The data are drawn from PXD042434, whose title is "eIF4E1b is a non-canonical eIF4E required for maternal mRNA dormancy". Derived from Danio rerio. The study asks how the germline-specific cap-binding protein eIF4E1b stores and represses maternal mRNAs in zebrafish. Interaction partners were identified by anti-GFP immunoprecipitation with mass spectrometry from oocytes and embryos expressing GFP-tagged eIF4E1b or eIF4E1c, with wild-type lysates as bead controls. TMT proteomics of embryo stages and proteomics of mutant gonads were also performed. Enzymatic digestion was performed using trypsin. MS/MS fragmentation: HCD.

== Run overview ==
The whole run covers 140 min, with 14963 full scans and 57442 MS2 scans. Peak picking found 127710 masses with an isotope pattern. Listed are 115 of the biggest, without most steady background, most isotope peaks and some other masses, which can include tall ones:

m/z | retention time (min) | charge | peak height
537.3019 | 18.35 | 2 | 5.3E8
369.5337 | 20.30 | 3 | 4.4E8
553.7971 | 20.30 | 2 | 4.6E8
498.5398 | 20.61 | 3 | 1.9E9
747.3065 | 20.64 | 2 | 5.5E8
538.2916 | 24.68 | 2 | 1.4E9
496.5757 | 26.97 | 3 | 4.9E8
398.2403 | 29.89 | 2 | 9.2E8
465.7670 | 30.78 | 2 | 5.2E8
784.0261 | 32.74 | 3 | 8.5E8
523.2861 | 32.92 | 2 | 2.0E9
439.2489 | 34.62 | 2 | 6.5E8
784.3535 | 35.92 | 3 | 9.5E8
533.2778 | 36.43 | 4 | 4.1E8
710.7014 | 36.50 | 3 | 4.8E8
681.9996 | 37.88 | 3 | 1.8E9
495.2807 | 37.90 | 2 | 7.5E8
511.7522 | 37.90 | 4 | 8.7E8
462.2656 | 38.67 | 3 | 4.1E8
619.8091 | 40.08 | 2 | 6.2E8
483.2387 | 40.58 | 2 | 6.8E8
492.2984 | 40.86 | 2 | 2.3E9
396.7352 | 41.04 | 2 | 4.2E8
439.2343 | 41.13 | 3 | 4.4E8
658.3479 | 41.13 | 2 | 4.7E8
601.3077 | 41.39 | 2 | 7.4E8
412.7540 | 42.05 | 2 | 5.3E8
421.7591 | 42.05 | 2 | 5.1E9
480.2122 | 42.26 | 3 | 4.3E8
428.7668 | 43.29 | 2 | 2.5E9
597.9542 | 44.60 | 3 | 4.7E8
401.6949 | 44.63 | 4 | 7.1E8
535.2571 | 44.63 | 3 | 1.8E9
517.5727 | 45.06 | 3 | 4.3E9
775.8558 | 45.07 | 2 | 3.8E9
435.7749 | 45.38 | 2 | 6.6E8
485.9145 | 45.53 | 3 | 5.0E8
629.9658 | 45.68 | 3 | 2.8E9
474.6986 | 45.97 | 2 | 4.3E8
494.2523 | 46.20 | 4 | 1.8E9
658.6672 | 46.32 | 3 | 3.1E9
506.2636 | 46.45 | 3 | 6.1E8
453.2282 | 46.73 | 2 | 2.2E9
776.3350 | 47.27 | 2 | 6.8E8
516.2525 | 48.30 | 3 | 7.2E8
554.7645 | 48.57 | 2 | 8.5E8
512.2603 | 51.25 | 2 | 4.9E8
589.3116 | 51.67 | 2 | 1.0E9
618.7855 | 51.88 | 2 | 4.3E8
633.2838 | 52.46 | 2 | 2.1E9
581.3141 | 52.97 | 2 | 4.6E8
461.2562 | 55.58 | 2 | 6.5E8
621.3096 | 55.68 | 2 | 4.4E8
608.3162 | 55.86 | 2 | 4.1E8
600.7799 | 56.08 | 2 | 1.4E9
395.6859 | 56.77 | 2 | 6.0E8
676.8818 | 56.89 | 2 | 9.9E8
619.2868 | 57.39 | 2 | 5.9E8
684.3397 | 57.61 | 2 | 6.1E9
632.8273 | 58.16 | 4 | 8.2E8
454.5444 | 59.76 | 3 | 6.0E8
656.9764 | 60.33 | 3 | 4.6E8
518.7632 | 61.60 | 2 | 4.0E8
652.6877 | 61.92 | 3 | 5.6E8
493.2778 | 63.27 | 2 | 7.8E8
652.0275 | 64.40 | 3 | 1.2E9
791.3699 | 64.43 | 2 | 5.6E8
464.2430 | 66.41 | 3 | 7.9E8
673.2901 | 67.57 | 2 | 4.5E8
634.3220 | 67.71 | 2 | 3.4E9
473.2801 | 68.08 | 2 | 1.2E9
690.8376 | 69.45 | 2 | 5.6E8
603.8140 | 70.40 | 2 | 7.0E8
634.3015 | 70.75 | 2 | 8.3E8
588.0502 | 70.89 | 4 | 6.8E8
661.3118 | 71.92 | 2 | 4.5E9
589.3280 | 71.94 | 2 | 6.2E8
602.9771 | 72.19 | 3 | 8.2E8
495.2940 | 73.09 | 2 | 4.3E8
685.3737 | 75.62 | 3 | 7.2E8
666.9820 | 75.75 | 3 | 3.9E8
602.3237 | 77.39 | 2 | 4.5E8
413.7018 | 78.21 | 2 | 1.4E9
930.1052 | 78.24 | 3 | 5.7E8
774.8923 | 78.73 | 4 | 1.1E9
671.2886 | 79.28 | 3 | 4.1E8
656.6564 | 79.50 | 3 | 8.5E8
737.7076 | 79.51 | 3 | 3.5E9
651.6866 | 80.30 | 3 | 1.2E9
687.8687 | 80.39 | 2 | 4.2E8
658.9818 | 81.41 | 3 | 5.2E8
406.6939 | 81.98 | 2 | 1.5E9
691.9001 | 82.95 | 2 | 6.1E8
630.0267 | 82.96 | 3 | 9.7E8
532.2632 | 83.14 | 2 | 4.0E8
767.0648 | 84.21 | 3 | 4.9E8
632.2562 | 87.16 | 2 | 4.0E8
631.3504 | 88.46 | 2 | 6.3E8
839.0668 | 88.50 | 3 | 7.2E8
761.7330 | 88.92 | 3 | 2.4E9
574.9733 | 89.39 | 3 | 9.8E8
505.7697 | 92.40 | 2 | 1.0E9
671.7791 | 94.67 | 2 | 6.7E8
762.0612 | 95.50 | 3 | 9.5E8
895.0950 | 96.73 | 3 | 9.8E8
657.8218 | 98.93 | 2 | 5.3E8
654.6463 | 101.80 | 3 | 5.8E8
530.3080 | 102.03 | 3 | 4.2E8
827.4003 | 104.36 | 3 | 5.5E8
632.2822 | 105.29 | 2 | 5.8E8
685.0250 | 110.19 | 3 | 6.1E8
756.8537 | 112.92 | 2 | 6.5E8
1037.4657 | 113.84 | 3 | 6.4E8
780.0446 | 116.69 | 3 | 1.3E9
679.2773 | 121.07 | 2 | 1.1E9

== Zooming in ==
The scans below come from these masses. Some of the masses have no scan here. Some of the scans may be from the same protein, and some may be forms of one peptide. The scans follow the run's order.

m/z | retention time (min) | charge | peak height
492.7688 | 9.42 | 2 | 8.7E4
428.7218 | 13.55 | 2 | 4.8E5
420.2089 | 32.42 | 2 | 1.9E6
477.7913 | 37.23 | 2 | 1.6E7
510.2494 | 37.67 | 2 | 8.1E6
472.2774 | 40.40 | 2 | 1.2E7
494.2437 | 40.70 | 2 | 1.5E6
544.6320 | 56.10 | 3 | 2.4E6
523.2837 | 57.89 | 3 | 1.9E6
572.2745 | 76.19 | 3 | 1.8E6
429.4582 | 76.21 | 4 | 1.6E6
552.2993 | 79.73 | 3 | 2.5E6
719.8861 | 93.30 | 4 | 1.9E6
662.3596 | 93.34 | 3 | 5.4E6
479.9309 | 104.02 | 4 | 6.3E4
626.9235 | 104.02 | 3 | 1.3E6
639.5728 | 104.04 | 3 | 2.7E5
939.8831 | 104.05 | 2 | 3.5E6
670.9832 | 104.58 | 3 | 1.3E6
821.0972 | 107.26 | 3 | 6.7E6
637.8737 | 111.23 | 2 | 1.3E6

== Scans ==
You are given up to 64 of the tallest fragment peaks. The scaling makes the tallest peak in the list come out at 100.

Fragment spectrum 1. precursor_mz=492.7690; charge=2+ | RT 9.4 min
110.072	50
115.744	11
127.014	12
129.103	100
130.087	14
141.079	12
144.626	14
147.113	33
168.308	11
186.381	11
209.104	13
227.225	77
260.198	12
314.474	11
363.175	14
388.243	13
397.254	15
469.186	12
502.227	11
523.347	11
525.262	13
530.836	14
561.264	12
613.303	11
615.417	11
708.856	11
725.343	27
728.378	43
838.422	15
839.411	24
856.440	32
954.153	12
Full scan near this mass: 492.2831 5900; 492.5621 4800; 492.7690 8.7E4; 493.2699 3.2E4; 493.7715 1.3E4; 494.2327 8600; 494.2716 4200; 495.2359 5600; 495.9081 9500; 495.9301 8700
Matched peaks:
110.072 immonium H
129.103 y1-H2O
130.087 y1-NH3
147.113 y1
209.104 int(AH)
260.198 y2
363.175 b6^2
397.254 y3
469.186 int(MEAH)
725.343 b6
728.378 y6
838.422 b7
839.411 y7-NH3
856.440 y7
Top hit: KQMEAHLK - very strong, 99%
From: Inactive all-trans-retinol 13,14-reductase (retsatl, B0S6C5)

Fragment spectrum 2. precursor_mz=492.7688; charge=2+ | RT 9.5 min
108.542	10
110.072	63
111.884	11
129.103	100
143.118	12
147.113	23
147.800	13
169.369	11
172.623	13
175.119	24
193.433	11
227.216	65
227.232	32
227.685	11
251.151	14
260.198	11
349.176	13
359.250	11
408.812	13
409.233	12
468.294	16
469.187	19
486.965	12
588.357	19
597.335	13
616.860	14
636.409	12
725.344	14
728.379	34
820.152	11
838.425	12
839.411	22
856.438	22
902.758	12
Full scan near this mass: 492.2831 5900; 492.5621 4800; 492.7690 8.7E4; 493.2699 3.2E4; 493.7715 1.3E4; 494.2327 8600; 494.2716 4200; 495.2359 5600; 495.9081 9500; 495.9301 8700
Same precursor as scan 1 and at about the same time. The peaks in common include that scan's b6, b7, y1, y2, y6 and y7.
Matched peaks:
110.072 immonium H
129.103 y1-H2O
147.113 y1
260.198 y2
468.294 y4
469.187 int(MEAH)
597.335 y5
725.344 b6
728.379 y6
838.425 b7
839.411 y7-NH3
856.438 y7
Top hit: KQMEAHLK - very strong, 99%
From: Inactive all-trans-retinol 13,14-reductase (retsatl, B0S6C5)

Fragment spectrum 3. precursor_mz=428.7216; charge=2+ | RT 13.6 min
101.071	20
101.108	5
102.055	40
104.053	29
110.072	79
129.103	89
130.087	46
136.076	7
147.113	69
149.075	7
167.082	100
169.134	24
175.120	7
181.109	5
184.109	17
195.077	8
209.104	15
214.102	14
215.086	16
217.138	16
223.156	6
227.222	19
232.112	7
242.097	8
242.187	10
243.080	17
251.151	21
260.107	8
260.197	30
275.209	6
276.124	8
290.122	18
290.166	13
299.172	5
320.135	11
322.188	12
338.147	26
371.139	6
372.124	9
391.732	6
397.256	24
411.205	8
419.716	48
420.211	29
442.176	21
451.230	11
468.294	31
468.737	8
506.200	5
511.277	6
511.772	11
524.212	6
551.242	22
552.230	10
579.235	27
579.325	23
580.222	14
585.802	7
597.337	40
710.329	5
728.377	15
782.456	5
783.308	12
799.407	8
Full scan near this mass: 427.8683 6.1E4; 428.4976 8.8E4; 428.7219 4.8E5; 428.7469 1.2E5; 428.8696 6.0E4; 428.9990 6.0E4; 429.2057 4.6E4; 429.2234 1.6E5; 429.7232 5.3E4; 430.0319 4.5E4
Relative to scan 2, this peptide measures about 128.09 Da lighter. Recurring here: that scan's y1, y2, y4, y5 and y6. Shifted by that mass: that scan's b7 to 710.329 (b6 here).
Matched peaks:
101.071 a1
101.108 immonium K
102.055 immonium E
104.053 immonium M
110.072 immonium H
129.103 y1-H2O
130.087 y1-NH3
147.113 y1
181.109 int(AH-CO)
209.104 int(AH)
223.156 int(HL-CO)
232.112 a2
242.097 b2-H2O
242.187 y2-H2O
243.080 b2-NH3
251.151 int(HL)
260.107 b2
260.197 y2
290.122 b5-H2O^2
290.166 y5-H2O^2
299.172 y5^2
320.135 int(EAH-H2O)
322.188 int(AHL)
338.147 int(EAH)
371.139 b3-H2O
372.124 b3-NH3
397.256 y3
419.716 p-H2O^2
420.211 p-NH3^2
442.176 b4-H2O
451.230 int(EAHL)
468.294 y4
579.235 b5-H2O
579.325 y5-H2O
580.222 b5-NH3
597.337 y5
710.329 b6
728.377 y6
Top hit: QMEAHLK - very strong, 99%
From: Inactive all-trans-retinol 13,14-reductase (retsatl, B0S6C5)

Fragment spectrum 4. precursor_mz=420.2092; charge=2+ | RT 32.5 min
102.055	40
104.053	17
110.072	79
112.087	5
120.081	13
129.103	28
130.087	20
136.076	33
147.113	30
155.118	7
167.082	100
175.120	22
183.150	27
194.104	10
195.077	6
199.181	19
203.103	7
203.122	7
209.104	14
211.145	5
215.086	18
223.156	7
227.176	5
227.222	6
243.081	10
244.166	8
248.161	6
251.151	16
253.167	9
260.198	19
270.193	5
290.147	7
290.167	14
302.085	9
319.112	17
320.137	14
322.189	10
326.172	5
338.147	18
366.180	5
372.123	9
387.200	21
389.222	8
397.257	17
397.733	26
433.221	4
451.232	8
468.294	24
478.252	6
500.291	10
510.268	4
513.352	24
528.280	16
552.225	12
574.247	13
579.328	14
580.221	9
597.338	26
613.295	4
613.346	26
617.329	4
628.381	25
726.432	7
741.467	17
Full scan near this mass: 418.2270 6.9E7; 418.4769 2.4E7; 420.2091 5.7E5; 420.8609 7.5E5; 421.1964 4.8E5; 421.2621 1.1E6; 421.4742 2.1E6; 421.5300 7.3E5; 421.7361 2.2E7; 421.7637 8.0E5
Against scan 3, the neutral mass is about 17.02 Da lighter. Shared peaks include scan 3's y1, y2, y3, y4 and y5. Moved by the same mass: scan 3's b2 to 243.081.
Matched peaks:
102.055 immonium E
104.053 immonium M
110.072 immonium H
129.103 y1-H2O
130.087 y1-NH3
147.113 y1
215.086 a2
243.081 b2
260.198 y2
290.167 y5-H2O^2
322.189 int(AHL)
338.147 b6-H2O^2
372.123 b3
397.257 y3
451.232 int(EAHL)
468.294 y4
552.225 a5
579.328 y5-H2O
580.221 b5
597.338 y5
Top hit: (-17.03)-QMEAHLK - very strong, 99%
From: Inactive all-trans-retinol 13,14-reductase (retsatl, B0S6C5)

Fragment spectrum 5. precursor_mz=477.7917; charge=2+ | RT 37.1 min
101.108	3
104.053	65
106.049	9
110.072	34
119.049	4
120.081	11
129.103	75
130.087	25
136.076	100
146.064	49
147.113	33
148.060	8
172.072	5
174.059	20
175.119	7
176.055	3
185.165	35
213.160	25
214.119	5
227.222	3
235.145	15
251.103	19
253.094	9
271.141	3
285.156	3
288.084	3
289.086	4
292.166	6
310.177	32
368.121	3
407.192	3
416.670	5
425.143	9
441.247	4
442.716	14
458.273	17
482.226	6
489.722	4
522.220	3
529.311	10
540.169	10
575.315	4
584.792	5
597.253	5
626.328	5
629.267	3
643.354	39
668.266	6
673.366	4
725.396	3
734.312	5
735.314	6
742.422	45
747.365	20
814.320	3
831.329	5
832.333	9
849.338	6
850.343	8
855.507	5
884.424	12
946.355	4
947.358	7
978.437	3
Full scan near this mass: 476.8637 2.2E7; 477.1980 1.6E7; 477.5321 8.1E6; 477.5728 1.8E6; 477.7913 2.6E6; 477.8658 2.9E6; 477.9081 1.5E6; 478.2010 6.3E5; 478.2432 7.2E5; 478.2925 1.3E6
Matched peaks:
175.119 y1
185.165 a2
213.160 b2
285.156 int(VNA)
441.247 y4-NH3
458.273 y4
529.311 y5
626.328 y6-NH3
643.354 y6
725.396 y7-NH3
742.422 y7
855.507 y8
Top hit: VLVNAPVSR - very strong, 99%
From: Inactive all-trans-retinol 13,14-reductase (retsatl, B0S6C5)

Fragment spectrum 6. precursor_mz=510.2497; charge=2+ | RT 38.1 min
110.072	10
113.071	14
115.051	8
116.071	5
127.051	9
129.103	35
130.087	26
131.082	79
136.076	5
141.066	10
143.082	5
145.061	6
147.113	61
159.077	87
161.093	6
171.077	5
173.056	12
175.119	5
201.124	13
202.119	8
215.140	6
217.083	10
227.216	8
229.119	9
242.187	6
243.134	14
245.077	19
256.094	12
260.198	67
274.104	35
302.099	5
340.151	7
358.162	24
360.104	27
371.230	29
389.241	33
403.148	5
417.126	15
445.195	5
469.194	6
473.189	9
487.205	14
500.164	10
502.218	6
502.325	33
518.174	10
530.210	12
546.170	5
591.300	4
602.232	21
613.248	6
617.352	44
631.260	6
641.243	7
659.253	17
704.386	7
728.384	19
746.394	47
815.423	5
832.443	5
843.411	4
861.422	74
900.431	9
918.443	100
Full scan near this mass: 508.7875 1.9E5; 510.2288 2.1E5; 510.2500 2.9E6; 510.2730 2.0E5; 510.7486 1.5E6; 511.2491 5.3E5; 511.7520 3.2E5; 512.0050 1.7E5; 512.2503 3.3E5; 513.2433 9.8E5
Matched peaks:
129.103 y1-H2O
130.087 y1-NH3
131.082 a2
141.066 b2-H2O
145.061 int(GD-CO)
147.113 y1
159.077 b2
173.056 int(GD)
201.124 int(DI-CO)
215.140 int(IE-CO)
217.083 int(DE-CO)
229.119 int(DI)
242.187 y2-H2O
243.134 int(IE)
245.077 int(DE)
256.094 b3-H2O
260.198 y2
274.104 b3
302.099 int(GDE)
340.151 int(EDI-H2O)
358.162 int(EDI)
360.104 int(DED)
371.230 y3-H2O
389.241 y3
403.148 b4
417.126 int(GDED)
473.189 int(DEDI)
487.205 int(EDIE)
500.164 b5-H2O
502.325 y4
518.174 b5
613.248 b6-H2O
617.352 y5
631.260 b6
728.384 y6-H2O
746.394 y6
843.411 y7-H2O
861.422 y7
900.431 y8-H2O
918.443 y8
Top hit: TGDEDIEIK - very strong, 99%
From: Inactive all-trans-retinol 13,14-reductase (retsatl, B0S6C5)

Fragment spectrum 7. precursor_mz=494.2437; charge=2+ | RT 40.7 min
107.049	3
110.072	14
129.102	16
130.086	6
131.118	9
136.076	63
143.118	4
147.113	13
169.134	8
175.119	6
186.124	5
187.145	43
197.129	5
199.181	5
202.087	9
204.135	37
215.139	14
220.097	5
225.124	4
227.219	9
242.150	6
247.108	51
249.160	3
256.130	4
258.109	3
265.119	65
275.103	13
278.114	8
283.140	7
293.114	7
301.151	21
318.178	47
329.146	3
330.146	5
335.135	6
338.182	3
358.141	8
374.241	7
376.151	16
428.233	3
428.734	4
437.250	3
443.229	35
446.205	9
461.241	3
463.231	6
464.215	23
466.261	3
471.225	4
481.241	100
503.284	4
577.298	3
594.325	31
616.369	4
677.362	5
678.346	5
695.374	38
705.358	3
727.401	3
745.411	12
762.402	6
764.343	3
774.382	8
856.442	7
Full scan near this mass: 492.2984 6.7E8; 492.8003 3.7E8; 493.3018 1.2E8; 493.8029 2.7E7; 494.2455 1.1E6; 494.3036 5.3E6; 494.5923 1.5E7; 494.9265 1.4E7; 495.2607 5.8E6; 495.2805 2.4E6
Matched peaks:
129.102 y1-H2O
130.086 y1-NH3
136.076 immonium Y
147.113 y1
186.124 y2-H2O
187.145 int(TI-CO)
197.129 int(TI-H2O)
204.135 y2
215.139 int(TI)
265.119 a2
275.103 b2-H2O
278.114 int(YN)
293.114 b2
301.151 y3-NH3
318.178 y3
335.135 int(YNG)
376.151 b3-H2O
463.231 y4-H2O
464.215 y4-NH3
481.241 y4
577.298 y5-NH3
594.325 y5
677.362 y6-H2O
678.346 y6-NH3
695.374 y6
Top hit: EYTIYNGK - very strong, 99%
From: Inactive all-trans-retinol 13,14-reductase (retsatl, B0S6C5)

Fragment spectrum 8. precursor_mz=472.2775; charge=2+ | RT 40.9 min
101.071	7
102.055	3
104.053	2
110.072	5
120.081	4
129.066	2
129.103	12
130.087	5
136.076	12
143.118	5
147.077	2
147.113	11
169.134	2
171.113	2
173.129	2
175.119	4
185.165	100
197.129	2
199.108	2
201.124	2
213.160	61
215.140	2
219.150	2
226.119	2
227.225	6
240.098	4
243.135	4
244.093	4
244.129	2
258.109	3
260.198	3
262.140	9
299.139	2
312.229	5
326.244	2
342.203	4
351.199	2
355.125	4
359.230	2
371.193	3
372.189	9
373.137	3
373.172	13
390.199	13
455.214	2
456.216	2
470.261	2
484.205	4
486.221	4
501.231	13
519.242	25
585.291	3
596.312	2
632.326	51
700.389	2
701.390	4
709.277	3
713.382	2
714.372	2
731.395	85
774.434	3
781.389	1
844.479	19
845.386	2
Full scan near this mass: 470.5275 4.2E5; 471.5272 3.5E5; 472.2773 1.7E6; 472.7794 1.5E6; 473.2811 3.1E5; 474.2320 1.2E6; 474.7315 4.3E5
Matched peaks:
101.071 immonium Q
102.055 immonium E
129.103 y1-H2O
130.087 y1-NH3
147.113 y1
185.165 a2
213.160 b2
215.140 int(LE-CO)
240.098 int(EQ-H2O)
243.135 int(LE)
244.093 int(QD)
244.129 y2-H2O
258.109 int(EQ)
262.140 y2
312.229 b3
326.244 int(LVL)
342.203 int(VLE)
355.125 int(EQD-H2O)
371.193 int(LEQ)
372.189 y3-H2O
373.137 int(EQD)
373.172 y3-NH3
390.199 y3
470.261 int(VLEQ)
486.221 int(LEQD)
501.231 y4-H2O
519.242 y4
632.326 y5
713.382 y6-H2O
714.372 y6-NH3
731.395 y6
844.479 y7
Top hit: VLVLEQDK - very strong, 99%
From: Inactive all-trans-retinol 13,14-reductase (retsatl, B0S6C5)

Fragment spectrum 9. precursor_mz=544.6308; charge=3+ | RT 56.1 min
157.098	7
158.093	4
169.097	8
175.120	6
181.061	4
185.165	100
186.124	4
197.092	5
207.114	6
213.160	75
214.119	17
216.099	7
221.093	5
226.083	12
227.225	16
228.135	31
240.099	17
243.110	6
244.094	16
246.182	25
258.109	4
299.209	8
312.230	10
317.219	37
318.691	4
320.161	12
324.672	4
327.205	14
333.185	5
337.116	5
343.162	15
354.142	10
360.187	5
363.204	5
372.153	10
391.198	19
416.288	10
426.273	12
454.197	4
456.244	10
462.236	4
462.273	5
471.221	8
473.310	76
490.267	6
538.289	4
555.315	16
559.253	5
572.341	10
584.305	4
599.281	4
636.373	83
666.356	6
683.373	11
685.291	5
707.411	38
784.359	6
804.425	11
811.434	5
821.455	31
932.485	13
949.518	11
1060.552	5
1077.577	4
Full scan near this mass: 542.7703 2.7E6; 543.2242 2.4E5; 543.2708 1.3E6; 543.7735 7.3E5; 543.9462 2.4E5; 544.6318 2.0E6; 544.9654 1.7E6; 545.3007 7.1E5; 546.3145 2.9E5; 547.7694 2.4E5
Matched peaks:
157.098 int(GV)
185.165 a2
186.124 int(VN-CO)
213.160 b2
214.119 int(VN)
216.099 int(NE-CO)
221.093 int(YG)
226.083 int(NE-H2O)
228.135 int(GVA)
240.099 int(EQ-H2O)
243.110 int(QN)
244.094 int(NE)
246.182 y2
258.109 int(EQ)
299.209 y3-H2O
312.230 b3
317.219 y3
318.691 y6^2
320.161 int(YGV)
327.205 int(LVN)
343.162 int(VNE)
354.142 int(NEQ-H2O)
372.153 int(NEQ)
391.198 int(AYGV)
416.288 y4
426.273 b4
456.244 int(LVNE)
471.221 int(VNEQ)
473.310 y5
538.289 b5-NH3
555.315 b5
636.373 y6
683.373 b6
707.411 y7
804.425 y8-NH3
811.434 b7
821.455 y8
932.485 y9-NH3
949.518 y9
1060.552 y10-NH3
1077.577 y10
Top hit: VLVNEQQNAYGVAVK - very strong, 99%
From: Inactive all-trans-retinol 13,14-reductase (retsatl, B0S6C5)

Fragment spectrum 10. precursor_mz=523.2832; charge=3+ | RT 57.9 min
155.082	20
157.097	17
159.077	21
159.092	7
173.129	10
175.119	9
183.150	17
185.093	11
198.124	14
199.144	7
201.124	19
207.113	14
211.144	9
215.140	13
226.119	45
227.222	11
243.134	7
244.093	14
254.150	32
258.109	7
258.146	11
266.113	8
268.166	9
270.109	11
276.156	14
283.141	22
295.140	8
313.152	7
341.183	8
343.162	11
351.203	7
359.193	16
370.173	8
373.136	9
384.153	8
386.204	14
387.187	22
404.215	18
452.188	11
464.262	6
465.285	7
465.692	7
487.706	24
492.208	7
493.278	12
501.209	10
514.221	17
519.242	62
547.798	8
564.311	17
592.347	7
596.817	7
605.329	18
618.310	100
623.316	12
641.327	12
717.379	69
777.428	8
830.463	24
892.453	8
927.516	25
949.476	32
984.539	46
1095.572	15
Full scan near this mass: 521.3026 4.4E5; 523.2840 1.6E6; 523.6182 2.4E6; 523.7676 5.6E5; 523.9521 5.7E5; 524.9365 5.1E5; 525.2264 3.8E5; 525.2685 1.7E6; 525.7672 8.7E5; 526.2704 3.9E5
Matched peaks:
155.082 int(GP)
157.097 int(SP-CO)
159.077 b2
173.129 int(IS-CO)
183.150 int(PL-CO)
185.093 int(SP)
198.124 int(PQ-CO)
199.144 int(VV)
201.124 int(IS)
211.144 int(PL)
215.140 int(TI)
226.119 int(PQ)
244.093 int(DQ)
254.150 b3-H2O
258.109 int(QE)
258.146 y2-H2O
268.166 int(GPL)
276.156 y2
283.141 int(PQG)
295.140 int(SPQ-H2O)
313.152 int(SPQ)
341.183 b4-H2O
343.162 int(VDQ)
359.193 b4
370.173 int(SPQG)
373.136 int(DQE)
386.204 y3-H2O
387.187 y3-NH3
404.215 y3
464.262 y8^2
493.278 int(PQGPL)
519.242 y4
547.798 y10-H2O^2
592.347 int(PQGPLV)
596.817 y11-NH3^2
605.329 y11^2
618.310 y5
623.316 b7-H2O
641.327 b7
717.379 y6
830.463 y7
927.516 y8
984.539 y9
1095.572 y10-NH3
Top hit: GTISPQGPLVVDQEK - very strong, 99%
From: Inactive all-trans-retinol 13,14-reductase (retsatl, B0S6C5)

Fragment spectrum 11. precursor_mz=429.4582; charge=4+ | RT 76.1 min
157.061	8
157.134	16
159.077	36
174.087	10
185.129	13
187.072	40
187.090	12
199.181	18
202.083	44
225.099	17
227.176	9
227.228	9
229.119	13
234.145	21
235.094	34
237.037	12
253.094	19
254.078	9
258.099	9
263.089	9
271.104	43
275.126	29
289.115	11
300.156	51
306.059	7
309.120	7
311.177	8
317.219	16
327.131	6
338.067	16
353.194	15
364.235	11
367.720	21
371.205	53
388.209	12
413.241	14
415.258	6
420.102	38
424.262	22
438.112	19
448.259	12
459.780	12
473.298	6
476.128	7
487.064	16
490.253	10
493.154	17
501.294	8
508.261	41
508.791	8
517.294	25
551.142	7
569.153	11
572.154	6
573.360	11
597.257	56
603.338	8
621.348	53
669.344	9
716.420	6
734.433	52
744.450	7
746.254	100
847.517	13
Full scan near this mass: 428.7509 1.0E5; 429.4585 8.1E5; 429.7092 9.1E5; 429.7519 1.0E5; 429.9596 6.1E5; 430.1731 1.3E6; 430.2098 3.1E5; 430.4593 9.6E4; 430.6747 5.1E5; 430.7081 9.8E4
Matched peaks:
157.134 int(AL-CO)
159.077 int(DA-CO)
174.087 a2
185.129 int(AL)
187.072 int(DA)
199.181 int(LL-CO)
202.083 b2
225.099 int(HS)
227.176 int(LL)
229.119 int(ID)
234.145 y2
237.037 int(SC[+45.9877])
271.104 b3-H2O
275.126 int(HH)
289.115 b3
300.156 int(IDA)
311.177 y5^2
353.194 y3-H2O
364.235 int(LLH)
367.720 y6^2
371.205 y3
388.209 int(LHH)
413.241 int(IDAL)
415.258 y7-H2O^2
420.102 b4-H2O
424.262 y7^2
438.112 b4
459.780 y8^2
490.253 y4-H2O
501.294 int(LLHH)
508.261 y4
517.294 y9^2
551.142 b5-H2O
569.153 b5
603.338 y5-H2O
621.348 y5
716.420 y6-H2O
734.433 y6
847.517 y7
Top hit: NSSC[+45.9877]MIDALLLHHSK - weak, 45%; or NSSC[+45.9877]MIDALILHHSK - weak, 45%
These differ only by I and L, which have the same mass.
From: Inactive all-trans-retinol 13,14-reductase (retsatl, B0S6C5)

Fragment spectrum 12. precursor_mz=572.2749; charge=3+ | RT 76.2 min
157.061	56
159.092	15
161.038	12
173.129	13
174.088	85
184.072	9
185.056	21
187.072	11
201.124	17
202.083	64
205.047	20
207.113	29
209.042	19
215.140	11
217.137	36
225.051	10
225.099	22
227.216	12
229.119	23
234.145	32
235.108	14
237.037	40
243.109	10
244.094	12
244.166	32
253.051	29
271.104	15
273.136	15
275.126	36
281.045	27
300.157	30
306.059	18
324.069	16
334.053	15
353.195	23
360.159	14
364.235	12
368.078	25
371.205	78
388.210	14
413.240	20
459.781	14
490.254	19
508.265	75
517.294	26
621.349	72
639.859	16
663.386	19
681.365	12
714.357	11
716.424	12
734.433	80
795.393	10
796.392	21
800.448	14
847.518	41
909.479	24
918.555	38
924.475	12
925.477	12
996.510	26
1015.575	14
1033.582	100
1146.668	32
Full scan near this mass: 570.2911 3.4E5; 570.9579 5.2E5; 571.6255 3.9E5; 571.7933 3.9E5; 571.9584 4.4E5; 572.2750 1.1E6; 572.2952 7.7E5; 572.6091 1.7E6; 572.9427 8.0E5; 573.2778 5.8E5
Matched peaks:
174.088 a2
184.072 b2-H2O
185.056 b2-NH3
187.072 int(DA)
201.124 int(ID-CO)
202.083 b2
209.042 int(SC[+45.9877]-CO)
225.099 int(HS)
229.119 int(ID)
234.145 y2
237.037 int(SC[+45.9877])
253.051 int(C[+45.9877]M-CO)
271.104 b3-H2O
275.126 int(HH)
281.045 int(C[+45.9877]M)
300.157 int(IDA)
306.059 int(SSC[+45.9877]-H2O)
324.069 int(SSC[+45.9877])
353.195 y3-H2O
360.159 int(MID)
364.235 int(LLH)
368.078 int(SC[+45.9877]M)
371.205 y3
388.210 int(LHH)
413.240 int(IDAL)
459.781 y8^2
490.254 y4-H2O
508.265 y4
517.294 y9^2
621.349 y5
716.424 y6-H2O
734.433 y6
847.518 y7
918.555 y8
1015.575 y9-H2O
1033.582 y9
1146.668 y10
Top hit: NSSC[+45.9877]MIDALLLHHSK - weak, 45%; or NSSC[+45.9877]MIDALILHHSK - weak, 45%
These differ only by I and L, which have the same mass.
From: Inactive all-trans-retinol 13,14-reductase (retsatl, B0S6C5)

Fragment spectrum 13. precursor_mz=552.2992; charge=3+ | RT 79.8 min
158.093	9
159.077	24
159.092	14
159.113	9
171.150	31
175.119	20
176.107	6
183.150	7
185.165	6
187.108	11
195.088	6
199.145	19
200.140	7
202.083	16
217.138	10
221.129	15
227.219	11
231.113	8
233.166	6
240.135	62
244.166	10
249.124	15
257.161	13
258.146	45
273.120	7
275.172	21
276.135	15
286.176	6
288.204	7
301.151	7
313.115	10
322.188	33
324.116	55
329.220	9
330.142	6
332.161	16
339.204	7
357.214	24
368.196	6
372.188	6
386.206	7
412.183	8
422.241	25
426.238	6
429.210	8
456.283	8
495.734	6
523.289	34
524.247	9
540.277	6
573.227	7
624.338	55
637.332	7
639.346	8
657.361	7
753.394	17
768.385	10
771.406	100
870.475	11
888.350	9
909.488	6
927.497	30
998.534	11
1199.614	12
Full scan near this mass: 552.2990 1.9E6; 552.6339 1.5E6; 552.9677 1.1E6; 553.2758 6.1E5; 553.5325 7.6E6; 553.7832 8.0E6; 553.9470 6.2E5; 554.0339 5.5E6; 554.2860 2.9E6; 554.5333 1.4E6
Matched peaks:
159.077 b2
159.113 int(SV-CO)
171.150 int(VV-CO)
187.108 int(SV)
199.145 int(VV)
202.083 int(SN)
221.129 int(FT-CO)
231.113 int(FT-H2O)
240.135 b3-H2O
249.124 int(FT)
257.161 y2-H2O
258.146 b3
273.120 int(SNA)
275.172 y2
276.135 int(FQ)
286.176 int(SVV)
301.151 int(VSN)
329.220 a4
330.142 int(SNAG)
339.204 b4-H2O
357.214 b4
372.188 int(VSNA)
386.206 y6^2
422.241 y3
456.283 b5
523.289 y4
624.338 y5
639.346 b7-H2O
657.361 b7
753.394 y6-H2O
768.385 b9-NH3
771.406 y6
870.475 y7
909.488 y8-H2O
927.497 y8
998.534 y9
1199.614 y11
Top hit: ASVVVSNAGVFTTFQK - very strong, 99%
From: Inactive all-trans-retinol 13,14-reductase (retsatl, B0S6C5)

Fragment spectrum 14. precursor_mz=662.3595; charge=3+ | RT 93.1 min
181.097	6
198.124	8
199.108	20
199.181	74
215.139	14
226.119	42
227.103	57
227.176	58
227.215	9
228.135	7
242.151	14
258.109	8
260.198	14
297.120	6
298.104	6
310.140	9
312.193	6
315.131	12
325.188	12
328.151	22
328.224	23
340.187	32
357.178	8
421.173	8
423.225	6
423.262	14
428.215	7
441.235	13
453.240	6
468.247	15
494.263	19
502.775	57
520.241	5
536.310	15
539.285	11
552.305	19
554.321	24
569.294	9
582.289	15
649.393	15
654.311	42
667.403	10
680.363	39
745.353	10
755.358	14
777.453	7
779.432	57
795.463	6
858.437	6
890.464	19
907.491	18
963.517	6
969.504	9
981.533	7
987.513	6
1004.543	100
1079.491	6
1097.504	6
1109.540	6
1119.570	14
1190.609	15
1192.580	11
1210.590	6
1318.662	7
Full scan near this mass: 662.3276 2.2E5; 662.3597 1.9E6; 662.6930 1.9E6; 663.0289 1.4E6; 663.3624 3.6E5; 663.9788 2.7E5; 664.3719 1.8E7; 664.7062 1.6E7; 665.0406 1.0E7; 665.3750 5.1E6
Matched peaks:
181.097 int(TP-H2O)
198.124 int(PQ-CO)
199.108 int(TP)
199.181 a2
215.139 int(LT)
226.119 int(PQ)
227.103 int(PE)
227.176 b2
228.135 int(QV)
242.151 int(IQ)
258.109 int(QE)
260.198 y2
310.140 int(TPE-H2O)
312.193 int(LTP)
315.131 int(QAD)
325.188 int(PQV)
328.151 int(TPE)
328.224 b3
340.187 int(PEI)
357.178 int(VQE)
421.173 int(QEY)
423.262 y3
428.215 int(IQAD)
441.235 int(LTPE)
468.247 int(PEIQ)
494.263 y8-NH3^2
502.775 y8^2
520.241 int(VQEY)
536.310 b5-H2O
539.285 int(PEIQA)
552.305 y4
554.321 b5
582.289 int(PQVQE)
649.393 b6-H2O
654.311 int(PEIQAD)
667.403 b6
680.363 y5
745.353 int(PQVQEY)
777.453 b7-H2O
779.432 y6
795.463 b7
890.464 y7-NH3
907.491 y7
963.517 b9-H2O
981.533 b9
987.513 y8-NH3
1004.543 y8
1119.570 y9
1190.609 y10
1318.662 y11
Top hit: LLTPEIQADPQVQEYLK - very strong, 99%
From: Inactive all-trans-retinol 13,14-reductase (retsatl, B0S6C5)

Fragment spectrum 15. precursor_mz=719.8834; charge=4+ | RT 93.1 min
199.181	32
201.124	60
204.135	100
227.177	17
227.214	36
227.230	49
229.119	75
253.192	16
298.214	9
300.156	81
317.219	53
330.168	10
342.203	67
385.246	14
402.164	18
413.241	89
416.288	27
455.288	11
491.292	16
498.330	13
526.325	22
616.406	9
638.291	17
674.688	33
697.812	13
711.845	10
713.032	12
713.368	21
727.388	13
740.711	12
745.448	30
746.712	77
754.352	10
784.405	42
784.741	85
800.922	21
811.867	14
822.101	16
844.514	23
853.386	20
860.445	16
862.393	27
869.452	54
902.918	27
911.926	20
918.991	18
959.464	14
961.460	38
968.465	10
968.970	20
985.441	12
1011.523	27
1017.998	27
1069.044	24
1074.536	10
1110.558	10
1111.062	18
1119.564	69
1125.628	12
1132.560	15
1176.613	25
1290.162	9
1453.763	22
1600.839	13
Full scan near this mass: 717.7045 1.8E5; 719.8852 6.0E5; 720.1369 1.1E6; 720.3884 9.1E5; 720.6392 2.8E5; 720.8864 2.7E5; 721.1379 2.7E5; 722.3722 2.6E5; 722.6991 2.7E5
Matched peaks:
199.181 int(LI-CO)
201.124 int(TV)
204.135 y2
227.177 int(LI)
229.119 int(LD)
298.214 b3
300.156 int(ALD)
317.219 y3
330.168 int(ITD)
342.203 int(LDL)
385.246 a4
402.164 int(TDGQ)
413.241 b4
416.288 y4
455.288 int(LDLI)
491.292 y9^2
498.330 y5-NH3
526.325 b5
616.406 y6
674.688 y19^3
713.032 y20^3
713.368 y20^3 isotope
727.388 y14^2
745.448 y7
746.712 y21^3
784.405 y22^3
784.741 y22^3 isotope
800.922 y15^2
822.101 y23^3
844.514 y8
860.445 y24^3
869.452 y16^2
918.991 y17^2
1011.523 y19^2
1069.044 y20^2
1110.558 y21-H2O^2
1111.062 y21-H2O^2 isotope
1119.564 y21^2
1125.628 y11
1290.162 y24^2
1453.763 y14
1600.839 y15
Top hit: IALDLITDGQVHFAEQGSHVETVVIGK - very strong, 99%
From: Inactive all-trans-retinol 13,14-reductase (retsatl, B0S6C5)

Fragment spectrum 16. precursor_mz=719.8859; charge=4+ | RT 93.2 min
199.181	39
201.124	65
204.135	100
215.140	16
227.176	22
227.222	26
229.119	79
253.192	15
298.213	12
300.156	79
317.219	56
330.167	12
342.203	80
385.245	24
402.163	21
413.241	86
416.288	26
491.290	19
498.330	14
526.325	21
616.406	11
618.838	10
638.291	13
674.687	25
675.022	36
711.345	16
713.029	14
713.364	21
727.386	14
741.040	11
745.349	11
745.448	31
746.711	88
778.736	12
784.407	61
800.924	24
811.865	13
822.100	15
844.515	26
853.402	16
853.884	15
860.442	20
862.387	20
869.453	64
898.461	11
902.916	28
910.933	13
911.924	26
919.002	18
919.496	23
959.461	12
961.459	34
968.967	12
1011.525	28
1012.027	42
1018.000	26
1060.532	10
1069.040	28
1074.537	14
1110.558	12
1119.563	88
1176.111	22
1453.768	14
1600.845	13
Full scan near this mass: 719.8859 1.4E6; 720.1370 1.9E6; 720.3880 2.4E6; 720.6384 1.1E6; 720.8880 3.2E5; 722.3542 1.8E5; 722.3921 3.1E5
The same precursor as scan 15 and at about the same time. Shared peaks include scan 15's y19^3, y20^2, y20^3, y21^2, y21^3, y22^3, y23^3 and y24^3.
Matched peaks:
199.181 int(LI-CO)
201.124 int(TV)
204.135 y2
215.140 int(IT)
227.176 int(LI)
229.119 int(LD)
298.213 b3
300.156 int(ALD)
317.219 y3
330.167 int(ITD)
342.203 int(LDL)
385.245 a4
402.163 int(TDGQ)
413.241 b4
416.288 y4
491.290 y9^2
498.330 y5-NH3
526.325 b5
616.406 y6
618.838 y12-NH3^2
674.687 y19^3
675.022 y19^3 isotope
713.029 y20^3
713.364 y20^3 isotope
727.386 y14^2
745.448 y7
746.711 y21^3
784.407 y22^3
800.924 y15^2
822.100 y23^3
844.515 y8
860.442 y24^3
869.453 y16^2
1011.525 y19^2
1012.027 y19^2 isotope
1060.532 y20-NH3^2
1069.040 y20^2
1110.558 y21-H2O^2
1119.563 y21^2
1176.111 y22^2
1453.768 y14
1600.845 y15
Top hit: IALDLITDGQVHFAEQGSHVETVVIGK - very strong, 99%
From: Inactive all-trans-retinol 13,14-reductase (retsatl, B0S6C5)

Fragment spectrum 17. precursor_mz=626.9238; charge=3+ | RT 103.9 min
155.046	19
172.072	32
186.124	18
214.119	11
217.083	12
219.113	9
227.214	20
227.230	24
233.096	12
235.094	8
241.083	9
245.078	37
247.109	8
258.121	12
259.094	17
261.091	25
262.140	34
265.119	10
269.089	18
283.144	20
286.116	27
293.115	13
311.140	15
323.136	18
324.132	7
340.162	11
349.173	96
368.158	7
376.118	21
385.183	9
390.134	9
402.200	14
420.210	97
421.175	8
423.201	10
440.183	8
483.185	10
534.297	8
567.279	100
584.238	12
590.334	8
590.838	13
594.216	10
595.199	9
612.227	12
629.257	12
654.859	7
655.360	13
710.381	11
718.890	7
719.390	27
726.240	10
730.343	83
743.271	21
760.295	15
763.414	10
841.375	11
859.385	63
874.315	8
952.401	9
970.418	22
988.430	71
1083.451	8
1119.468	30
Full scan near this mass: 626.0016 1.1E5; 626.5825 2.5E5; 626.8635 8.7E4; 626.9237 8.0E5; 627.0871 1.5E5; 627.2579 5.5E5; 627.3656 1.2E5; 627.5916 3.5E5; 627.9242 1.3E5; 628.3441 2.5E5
Matched peaks:
155.046 b2-NH3
172.072 b2
186.124 int(NV-CO)
214.119 int(NV)
217.083 int(DE-CO)
219.113 int(FA)
233.096 int(EM-CO)
241.083 int(EE-H2O)
245.078 int(DE)
258.121 a3
259.094 int(EE)
261.091 int(EM)
262.140 y2
265.119 int(EY-CO)
269.089 b3-NH3
283.144 int(YF-CO)
286.116 b3
293.115 int(EY)
311.140 int(YF)
349.173 y3
368.158 b4-NH3
376.118 int(DEM)
385.183 b4
390.134 int(MEE)
402.200 y4-H2O
420.210 y4
421.175 int(FASD)
440.183 int(EYF)
483.185 b5-NH3
567.279 y5
612.227 b6-NH3
629.257 b6
730.343 y6
743.271 b7-NH3
760.295 b7
841.375 y7-H2O
859.385 y7
874.315 b8-NH3
970.418 y8-H2O
988.430 y8
1119.468 y9
Top hit: GNNVDEMMEEYFASDK - very strong, 99%
From: Inactive all-trans-retinol 13,14-reductase (retsatl, B0S6C5)

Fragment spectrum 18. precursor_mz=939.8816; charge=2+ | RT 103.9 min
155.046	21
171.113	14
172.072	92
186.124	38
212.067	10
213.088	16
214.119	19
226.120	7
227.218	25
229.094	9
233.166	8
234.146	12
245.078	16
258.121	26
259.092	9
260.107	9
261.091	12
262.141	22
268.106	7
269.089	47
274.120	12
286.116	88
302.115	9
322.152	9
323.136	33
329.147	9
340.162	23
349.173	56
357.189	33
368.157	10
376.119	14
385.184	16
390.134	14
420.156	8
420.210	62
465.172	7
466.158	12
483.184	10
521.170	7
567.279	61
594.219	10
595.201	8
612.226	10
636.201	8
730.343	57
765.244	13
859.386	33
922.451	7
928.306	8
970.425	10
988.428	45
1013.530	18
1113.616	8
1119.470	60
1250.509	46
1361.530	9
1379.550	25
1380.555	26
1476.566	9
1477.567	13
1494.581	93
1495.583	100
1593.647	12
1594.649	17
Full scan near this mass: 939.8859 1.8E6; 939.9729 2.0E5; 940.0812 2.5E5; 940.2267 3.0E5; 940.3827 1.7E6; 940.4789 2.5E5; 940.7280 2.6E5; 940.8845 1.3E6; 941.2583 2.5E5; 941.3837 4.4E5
The same neutral mass as scan 17, in a different charge state and at about the same time. The peaks in common include that scan's y2, y3, y4, y5, y6, y7, y8 and y9.
Matched peaks:
155.046 b2-NH3
172.072 b2
186.124 int(NV-CO)
214.119 int(NV)
229.094 int(NN)
245.078 int(DE)
258.121 a3
259.092 int(EE)
261.091 int(EM)
262.141 y2
268.106 b3-H2O
269.089 b3-NH3
286.116 b3
329.147 int(NVD)
349.173 y3
357.189 a4
368.157 b4-NH3
376.119 int(DEM)
385.184 b4
390.134 int(MEE)
420.210 y4
483.184 b5-NH3
567.279 y5
612.226 b6-NH3
730.343 y6
859.386 y7
970.425 y8-H2O
988.428 y8
1119.470 y9
1250.509 y10
1379.550 y11
1380.555 y11 isotope
1476.566 y12-H2O
1477.567 y12-NH3
1494.581 y12
1495.583 y12 isotope
1593.647 y13
1594.649 y13 isotope
Top hit: GNNVDEMMEEYFASDK - very strong, 99%
From: Inactive all-trans-retinol 13,14-reductase (retsatl, B0S6C5)

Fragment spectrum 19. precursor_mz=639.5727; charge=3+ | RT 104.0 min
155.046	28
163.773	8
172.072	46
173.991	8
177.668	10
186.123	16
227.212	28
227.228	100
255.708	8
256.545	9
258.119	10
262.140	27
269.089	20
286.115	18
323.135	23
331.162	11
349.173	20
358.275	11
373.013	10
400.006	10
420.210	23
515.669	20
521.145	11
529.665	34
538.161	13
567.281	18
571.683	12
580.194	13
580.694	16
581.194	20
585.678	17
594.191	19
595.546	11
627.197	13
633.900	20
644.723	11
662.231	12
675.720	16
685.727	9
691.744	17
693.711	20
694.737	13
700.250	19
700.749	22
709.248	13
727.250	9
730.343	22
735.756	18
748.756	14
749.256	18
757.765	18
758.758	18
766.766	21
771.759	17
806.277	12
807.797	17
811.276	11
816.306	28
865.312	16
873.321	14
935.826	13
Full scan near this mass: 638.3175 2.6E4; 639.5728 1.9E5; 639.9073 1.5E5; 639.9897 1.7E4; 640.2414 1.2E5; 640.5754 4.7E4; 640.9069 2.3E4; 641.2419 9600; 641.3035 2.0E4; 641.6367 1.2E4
Against scan 17, the neutral mass is about 37.95 Da heavier. Recurring here: that scan's b2, b3, y2, y3, y4, y5 and y6.
Matched peaks:
155.046 b2-NH3
172.072 b2
258.119 a3
262.140 y2
269.089 b3-NH3
286.115 b3
331.162 y3-H2O
349.173 y3
420.210 y4
567.281 y5
633.900 p-NH3^3
644.723 y10^2
700.250 y11-H2O^2
700.749 y11-NH3^2
709.248 y11^2
730.343 y6
757.765 y12-H2O^2
766.766 y12^2
807.797 y13-NH3^2
816.306 y13^2
873.321 y14^2
Top hit: GNNVDEMMEEYFASDK with a calcium ion in place of two protons (+37.947 Da); the site is not settled - strong, 90%
From: Inactive all-trans-retinol 13,14-reductase (retsatl, B0S6C5)

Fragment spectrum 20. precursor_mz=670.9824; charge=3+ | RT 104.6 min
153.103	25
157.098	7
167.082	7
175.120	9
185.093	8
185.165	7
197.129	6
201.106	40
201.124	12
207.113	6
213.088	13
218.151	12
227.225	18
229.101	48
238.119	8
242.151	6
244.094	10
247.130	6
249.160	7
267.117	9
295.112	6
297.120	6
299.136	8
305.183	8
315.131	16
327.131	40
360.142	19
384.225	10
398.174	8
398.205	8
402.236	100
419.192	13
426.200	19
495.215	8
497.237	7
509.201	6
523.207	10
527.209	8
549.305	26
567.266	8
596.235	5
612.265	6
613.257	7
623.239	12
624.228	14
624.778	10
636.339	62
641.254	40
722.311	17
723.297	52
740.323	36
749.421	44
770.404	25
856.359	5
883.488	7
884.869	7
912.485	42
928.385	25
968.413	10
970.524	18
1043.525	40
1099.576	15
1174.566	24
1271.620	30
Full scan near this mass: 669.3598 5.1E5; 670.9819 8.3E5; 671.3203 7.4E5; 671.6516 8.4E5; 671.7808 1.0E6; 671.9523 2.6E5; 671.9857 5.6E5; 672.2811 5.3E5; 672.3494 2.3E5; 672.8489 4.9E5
Matched peaks:
157.098 int(PS-CO)
167.082 int(PS-H2O)
185.093 int(PS)
197.129 int(VP)
201.106 int(PM-CO)
201.124 y2-NH3
213.088 int(PD)
218.151 y2
229.101 int(PM)
244.094 b2
267.117 int(MY-CO)
295.112 int(MY)
297.120 b3-H2O
305.183 y3
315.131 b3
327.131 int(PDN)
360.142 int(PMM)
384.225 y4-H2O
402.236 y4
419.192 int(SFPS)
426.200 int(PDNV)
509.201 b5-H2O
523.207 int(PMMY)
527.209 b5
549.305 y5
613.257 a6
623.239 b6-H2O
624.228 b6-NH3
636.339 y6
641.254 b6
722.311 b7-H2O
723.297 b7-NH3
740.323 b7
749.421 y7
912.485 y8
968.413 b9
1043.525 y9
1174.566 y10
1271.620 y11
Top hit: QDAPDNVPMMYLSFPSAK - very strong, 99%
From: Inactive all-trans-retinol 13,14-reductase (retsatl, B0S6C5)

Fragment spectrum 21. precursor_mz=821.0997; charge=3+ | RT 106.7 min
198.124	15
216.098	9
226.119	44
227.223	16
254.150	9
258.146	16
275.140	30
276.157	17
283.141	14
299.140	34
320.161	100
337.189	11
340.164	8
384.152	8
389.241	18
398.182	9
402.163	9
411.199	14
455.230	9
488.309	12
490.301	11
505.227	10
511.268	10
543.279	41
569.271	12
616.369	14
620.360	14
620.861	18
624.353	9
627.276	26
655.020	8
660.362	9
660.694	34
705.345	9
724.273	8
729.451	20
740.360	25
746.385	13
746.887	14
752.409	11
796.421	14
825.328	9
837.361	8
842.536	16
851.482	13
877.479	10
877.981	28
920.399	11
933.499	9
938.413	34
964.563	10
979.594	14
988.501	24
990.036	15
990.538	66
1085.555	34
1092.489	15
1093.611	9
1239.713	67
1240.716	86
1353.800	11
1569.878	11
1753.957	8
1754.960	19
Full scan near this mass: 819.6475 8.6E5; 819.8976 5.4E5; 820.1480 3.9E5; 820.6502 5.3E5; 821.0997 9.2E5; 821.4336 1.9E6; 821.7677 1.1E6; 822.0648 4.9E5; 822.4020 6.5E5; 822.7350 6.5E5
Matched peaks:
216.098 int(GAS)
258.146 y2-H2O
276.157 y2
283.141 int(PQG)
320.161 b3
340.164 int(PQGG)
389.241 y3
398.182 int(PYH)
411.199 int(PQGGA)
488.309 y4
490.301 y8^2
511.268 int(IPYH)
616.369 y5
620.360 y10^2
620.861 y10^2 isotope
624.353 int(PYHII)
729.451 y6
752.409 int(PYHIIQ)
842.536 y7
877.479 y16^2
979.594 y8
990.036 y18^2
1239.713 y10
1240.716 y10 isotope
1753.957 y16
Top hit: GVYYPQGGASEIPYHIIQVLEK - very strong, 99%
From: Inactive all-trans-retinol 13,14-reductase (retsatl, B0S6C5)

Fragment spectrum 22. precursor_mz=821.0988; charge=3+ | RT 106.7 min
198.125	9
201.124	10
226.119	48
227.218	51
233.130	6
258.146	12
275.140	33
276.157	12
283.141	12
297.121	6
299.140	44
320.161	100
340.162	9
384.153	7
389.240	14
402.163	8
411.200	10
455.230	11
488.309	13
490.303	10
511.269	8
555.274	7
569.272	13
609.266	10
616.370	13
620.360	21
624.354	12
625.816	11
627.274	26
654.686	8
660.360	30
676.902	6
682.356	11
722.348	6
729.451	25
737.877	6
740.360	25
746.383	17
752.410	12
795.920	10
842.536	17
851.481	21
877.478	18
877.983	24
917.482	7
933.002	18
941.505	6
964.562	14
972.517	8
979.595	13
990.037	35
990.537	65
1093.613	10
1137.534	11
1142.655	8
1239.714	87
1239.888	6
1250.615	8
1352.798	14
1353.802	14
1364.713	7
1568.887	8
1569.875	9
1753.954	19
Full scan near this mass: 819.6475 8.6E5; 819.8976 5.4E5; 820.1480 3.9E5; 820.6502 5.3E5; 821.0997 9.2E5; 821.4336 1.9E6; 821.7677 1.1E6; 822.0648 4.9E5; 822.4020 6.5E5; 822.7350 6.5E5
Same precursor as scan 21 and at about the same time. Shared peaks include scan 21's y7, y8, y8^2, y10, y10^2, y16, y16^2 and y18^2.
Matched peaks:
198.125 int(PQ-CO)
226.119 int(PQ)
258.146 y2-H2O
276.157 y2
283.141 int(PQG)
320.161 b3
340.162 int(PQGG)
389.240 y3
411.200 int(PQGGA)
488.309 y4
490.303 y8^2
511.269 int(IPYH)
616.370 y5
620.360 y10^2
624.354 int(PYHII)
676.902 y11^2
729.451 y6
752.410 int(PYHIIQ)
842.536 y7
877.478 y16^2
877.983 y16^2 isotope
933.002 y17-NH3^2
941.505 y17^2
979.595 y8
990.037 y18^2
990.537 y18^2 isotope
1142.655 y9
1239.714 y10
1352.798 y11
1353.802 y11 isotope
1753.954 y16
Top hit: GVYYPQGGASEIPYHIIQVLEK - very strong, 99%
From: Inactive all-trans-retinol 13,14-reductase (retsatl, B0S6C5)

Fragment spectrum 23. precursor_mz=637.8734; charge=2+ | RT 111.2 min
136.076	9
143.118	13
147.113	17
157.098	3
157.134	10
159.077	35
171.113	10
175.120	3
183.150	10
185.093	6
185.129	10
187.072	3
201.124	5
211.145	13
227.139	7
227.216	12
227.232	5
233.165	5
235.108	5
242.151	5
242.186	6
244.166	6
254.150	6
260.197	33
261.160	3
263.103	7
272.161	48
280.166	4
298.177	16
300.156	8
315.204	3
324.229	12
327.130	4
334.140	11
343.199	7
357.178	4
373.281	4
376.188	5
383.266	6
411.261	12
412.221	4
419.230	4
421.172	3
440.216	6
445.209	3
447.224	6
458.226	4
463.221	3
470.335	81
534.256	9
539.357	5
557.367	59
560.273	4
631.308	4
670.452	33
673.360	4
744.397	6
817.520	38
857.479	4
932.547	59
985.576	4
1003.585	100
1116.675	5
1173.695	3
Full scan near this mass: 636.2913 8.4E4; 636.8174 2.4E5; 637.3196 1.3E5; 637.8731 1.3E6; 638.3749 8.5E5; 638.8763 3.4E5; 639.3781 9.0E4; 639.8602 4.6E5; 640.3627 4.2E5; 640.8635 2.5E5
Matched peaks:
143.118 int(GI-CO)
147.113 y1
157.098 int(SP-CO)
157.134 int(IA-CO)
159.077 b2
171.113 int(GI)
183.150 int(PI-CO)
185.093 int(SP)
185.129 int(IA)
187.072 int(AD)
201.124 int(IS)
211.145 int(PI)
233.165 int(FI-CO)
235.108 int(DF-CO)
242.151 int(GIA)
242.186 y2-H2O
244.166 a3
254.150 b3-H2O
260.197 y2
261.160 int(FI)
263.103 int(DF)
272.161 b3
280.166 int(ISP-H2O)
298.177 int(ISP)
300.156 int(IAD)
315.204 a4
324.229 int(PIL)
334.140 int(ADF)
343.199 b4
357.178 int(GIAD)
373.281 y3
376.188 int(DFI)
411.261 int(ISPI)
440.216 b5-H2O
447.224 int(IADF)
458.226 b5
463.221 int(DFIS)
470.335 y4
539.357 y5-H2O
557.367 y5
670.452 y6
817.520 y7
932.547 y8
985.576 y9-H2O
1003.585 y9
1116.675 y10
1173.695 y11
Top hit: TGIADFISPILK - very strong, 99%
From: Inactive all-trans-retinol 13,14-reductase (retsatl, B0S6C5)

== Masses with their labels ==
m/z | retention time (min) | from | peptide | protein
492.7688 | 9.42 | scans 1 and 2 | KQMEAHLK | retsatl
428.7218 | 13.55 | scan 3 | QMEAHLK | retsatl
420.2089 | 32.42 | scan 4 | (-17.03)-QMEAHLK | retsatl
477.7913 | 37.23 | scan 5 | VLVNAPVSR | retsatl
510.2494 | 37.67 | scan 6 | TGDEDIEIK | retsatl
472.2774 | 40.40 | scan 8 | VLVLEQDK | retsatl
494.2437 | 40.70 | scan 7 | EYTIYNGK | retsatl
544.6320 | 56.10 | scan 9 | VLVNEQQNAYGVAVK | retsatl
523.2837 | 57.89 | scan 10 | GTISPQGPLVVDQEK | retsatl
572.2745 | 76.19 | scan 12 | NSSC[+45.9877]MIDALLLHHSK (I or L uncertain) | retsatl
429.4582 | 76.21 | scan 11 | NSSC[+45.9877]MIDALLLHHSK (I or L uncertain) | retsatl
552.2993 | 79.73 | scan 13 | ASVVVSNAGVFTTFQK | retsatl
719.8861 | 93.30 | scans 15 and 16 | IALDLITDGQVHFAEQGSHVETVVIGK | retsatl
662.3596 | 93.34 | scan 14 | LLTPEIQADPQVQEYLK | retsatl
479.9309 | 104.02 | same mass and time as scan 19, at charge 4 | GNNVDEMMEEYFASDK and a calcium ion in place of two protons (+37.947 Da), position not fixed by the fragments | retsatl
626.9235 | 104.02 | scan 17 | GNNVDEMMEEYFASDK | retsatl
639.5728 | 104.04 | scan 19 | GNNVDEMMEEYFASDK plus a calcium ion in place of two protons (+37.947 Da), site not determined | retsatl
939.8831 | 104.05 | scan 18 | GNNVDEMMEEYFASDK | retsatl
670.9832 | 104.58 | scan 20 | QDAPDNVPMMYLSFPSAK | retsatl
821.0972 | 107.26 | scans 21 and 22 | GVYYPQGGASEIPYHIIQVLEK | retsatl
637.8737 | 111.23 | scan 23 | TGIADFISPILK | retsatl

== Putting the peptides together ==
- Scans 1, 2, 3, 4, 5, 6, 7, 8, 9, 10, 11, 12, 13, 14, 15, 16, 17, 18, 19, 20, 21, 22 and 23: 16 peptides of Inactive all-trans-retinol 13,14-reductase (retsatl, B0S6C5). These scans cover residues 32-46, 89-96, 130-156, 162-177, 221-232, 266-280, 282-303, 308-373 and 407-440 of its 604 residues.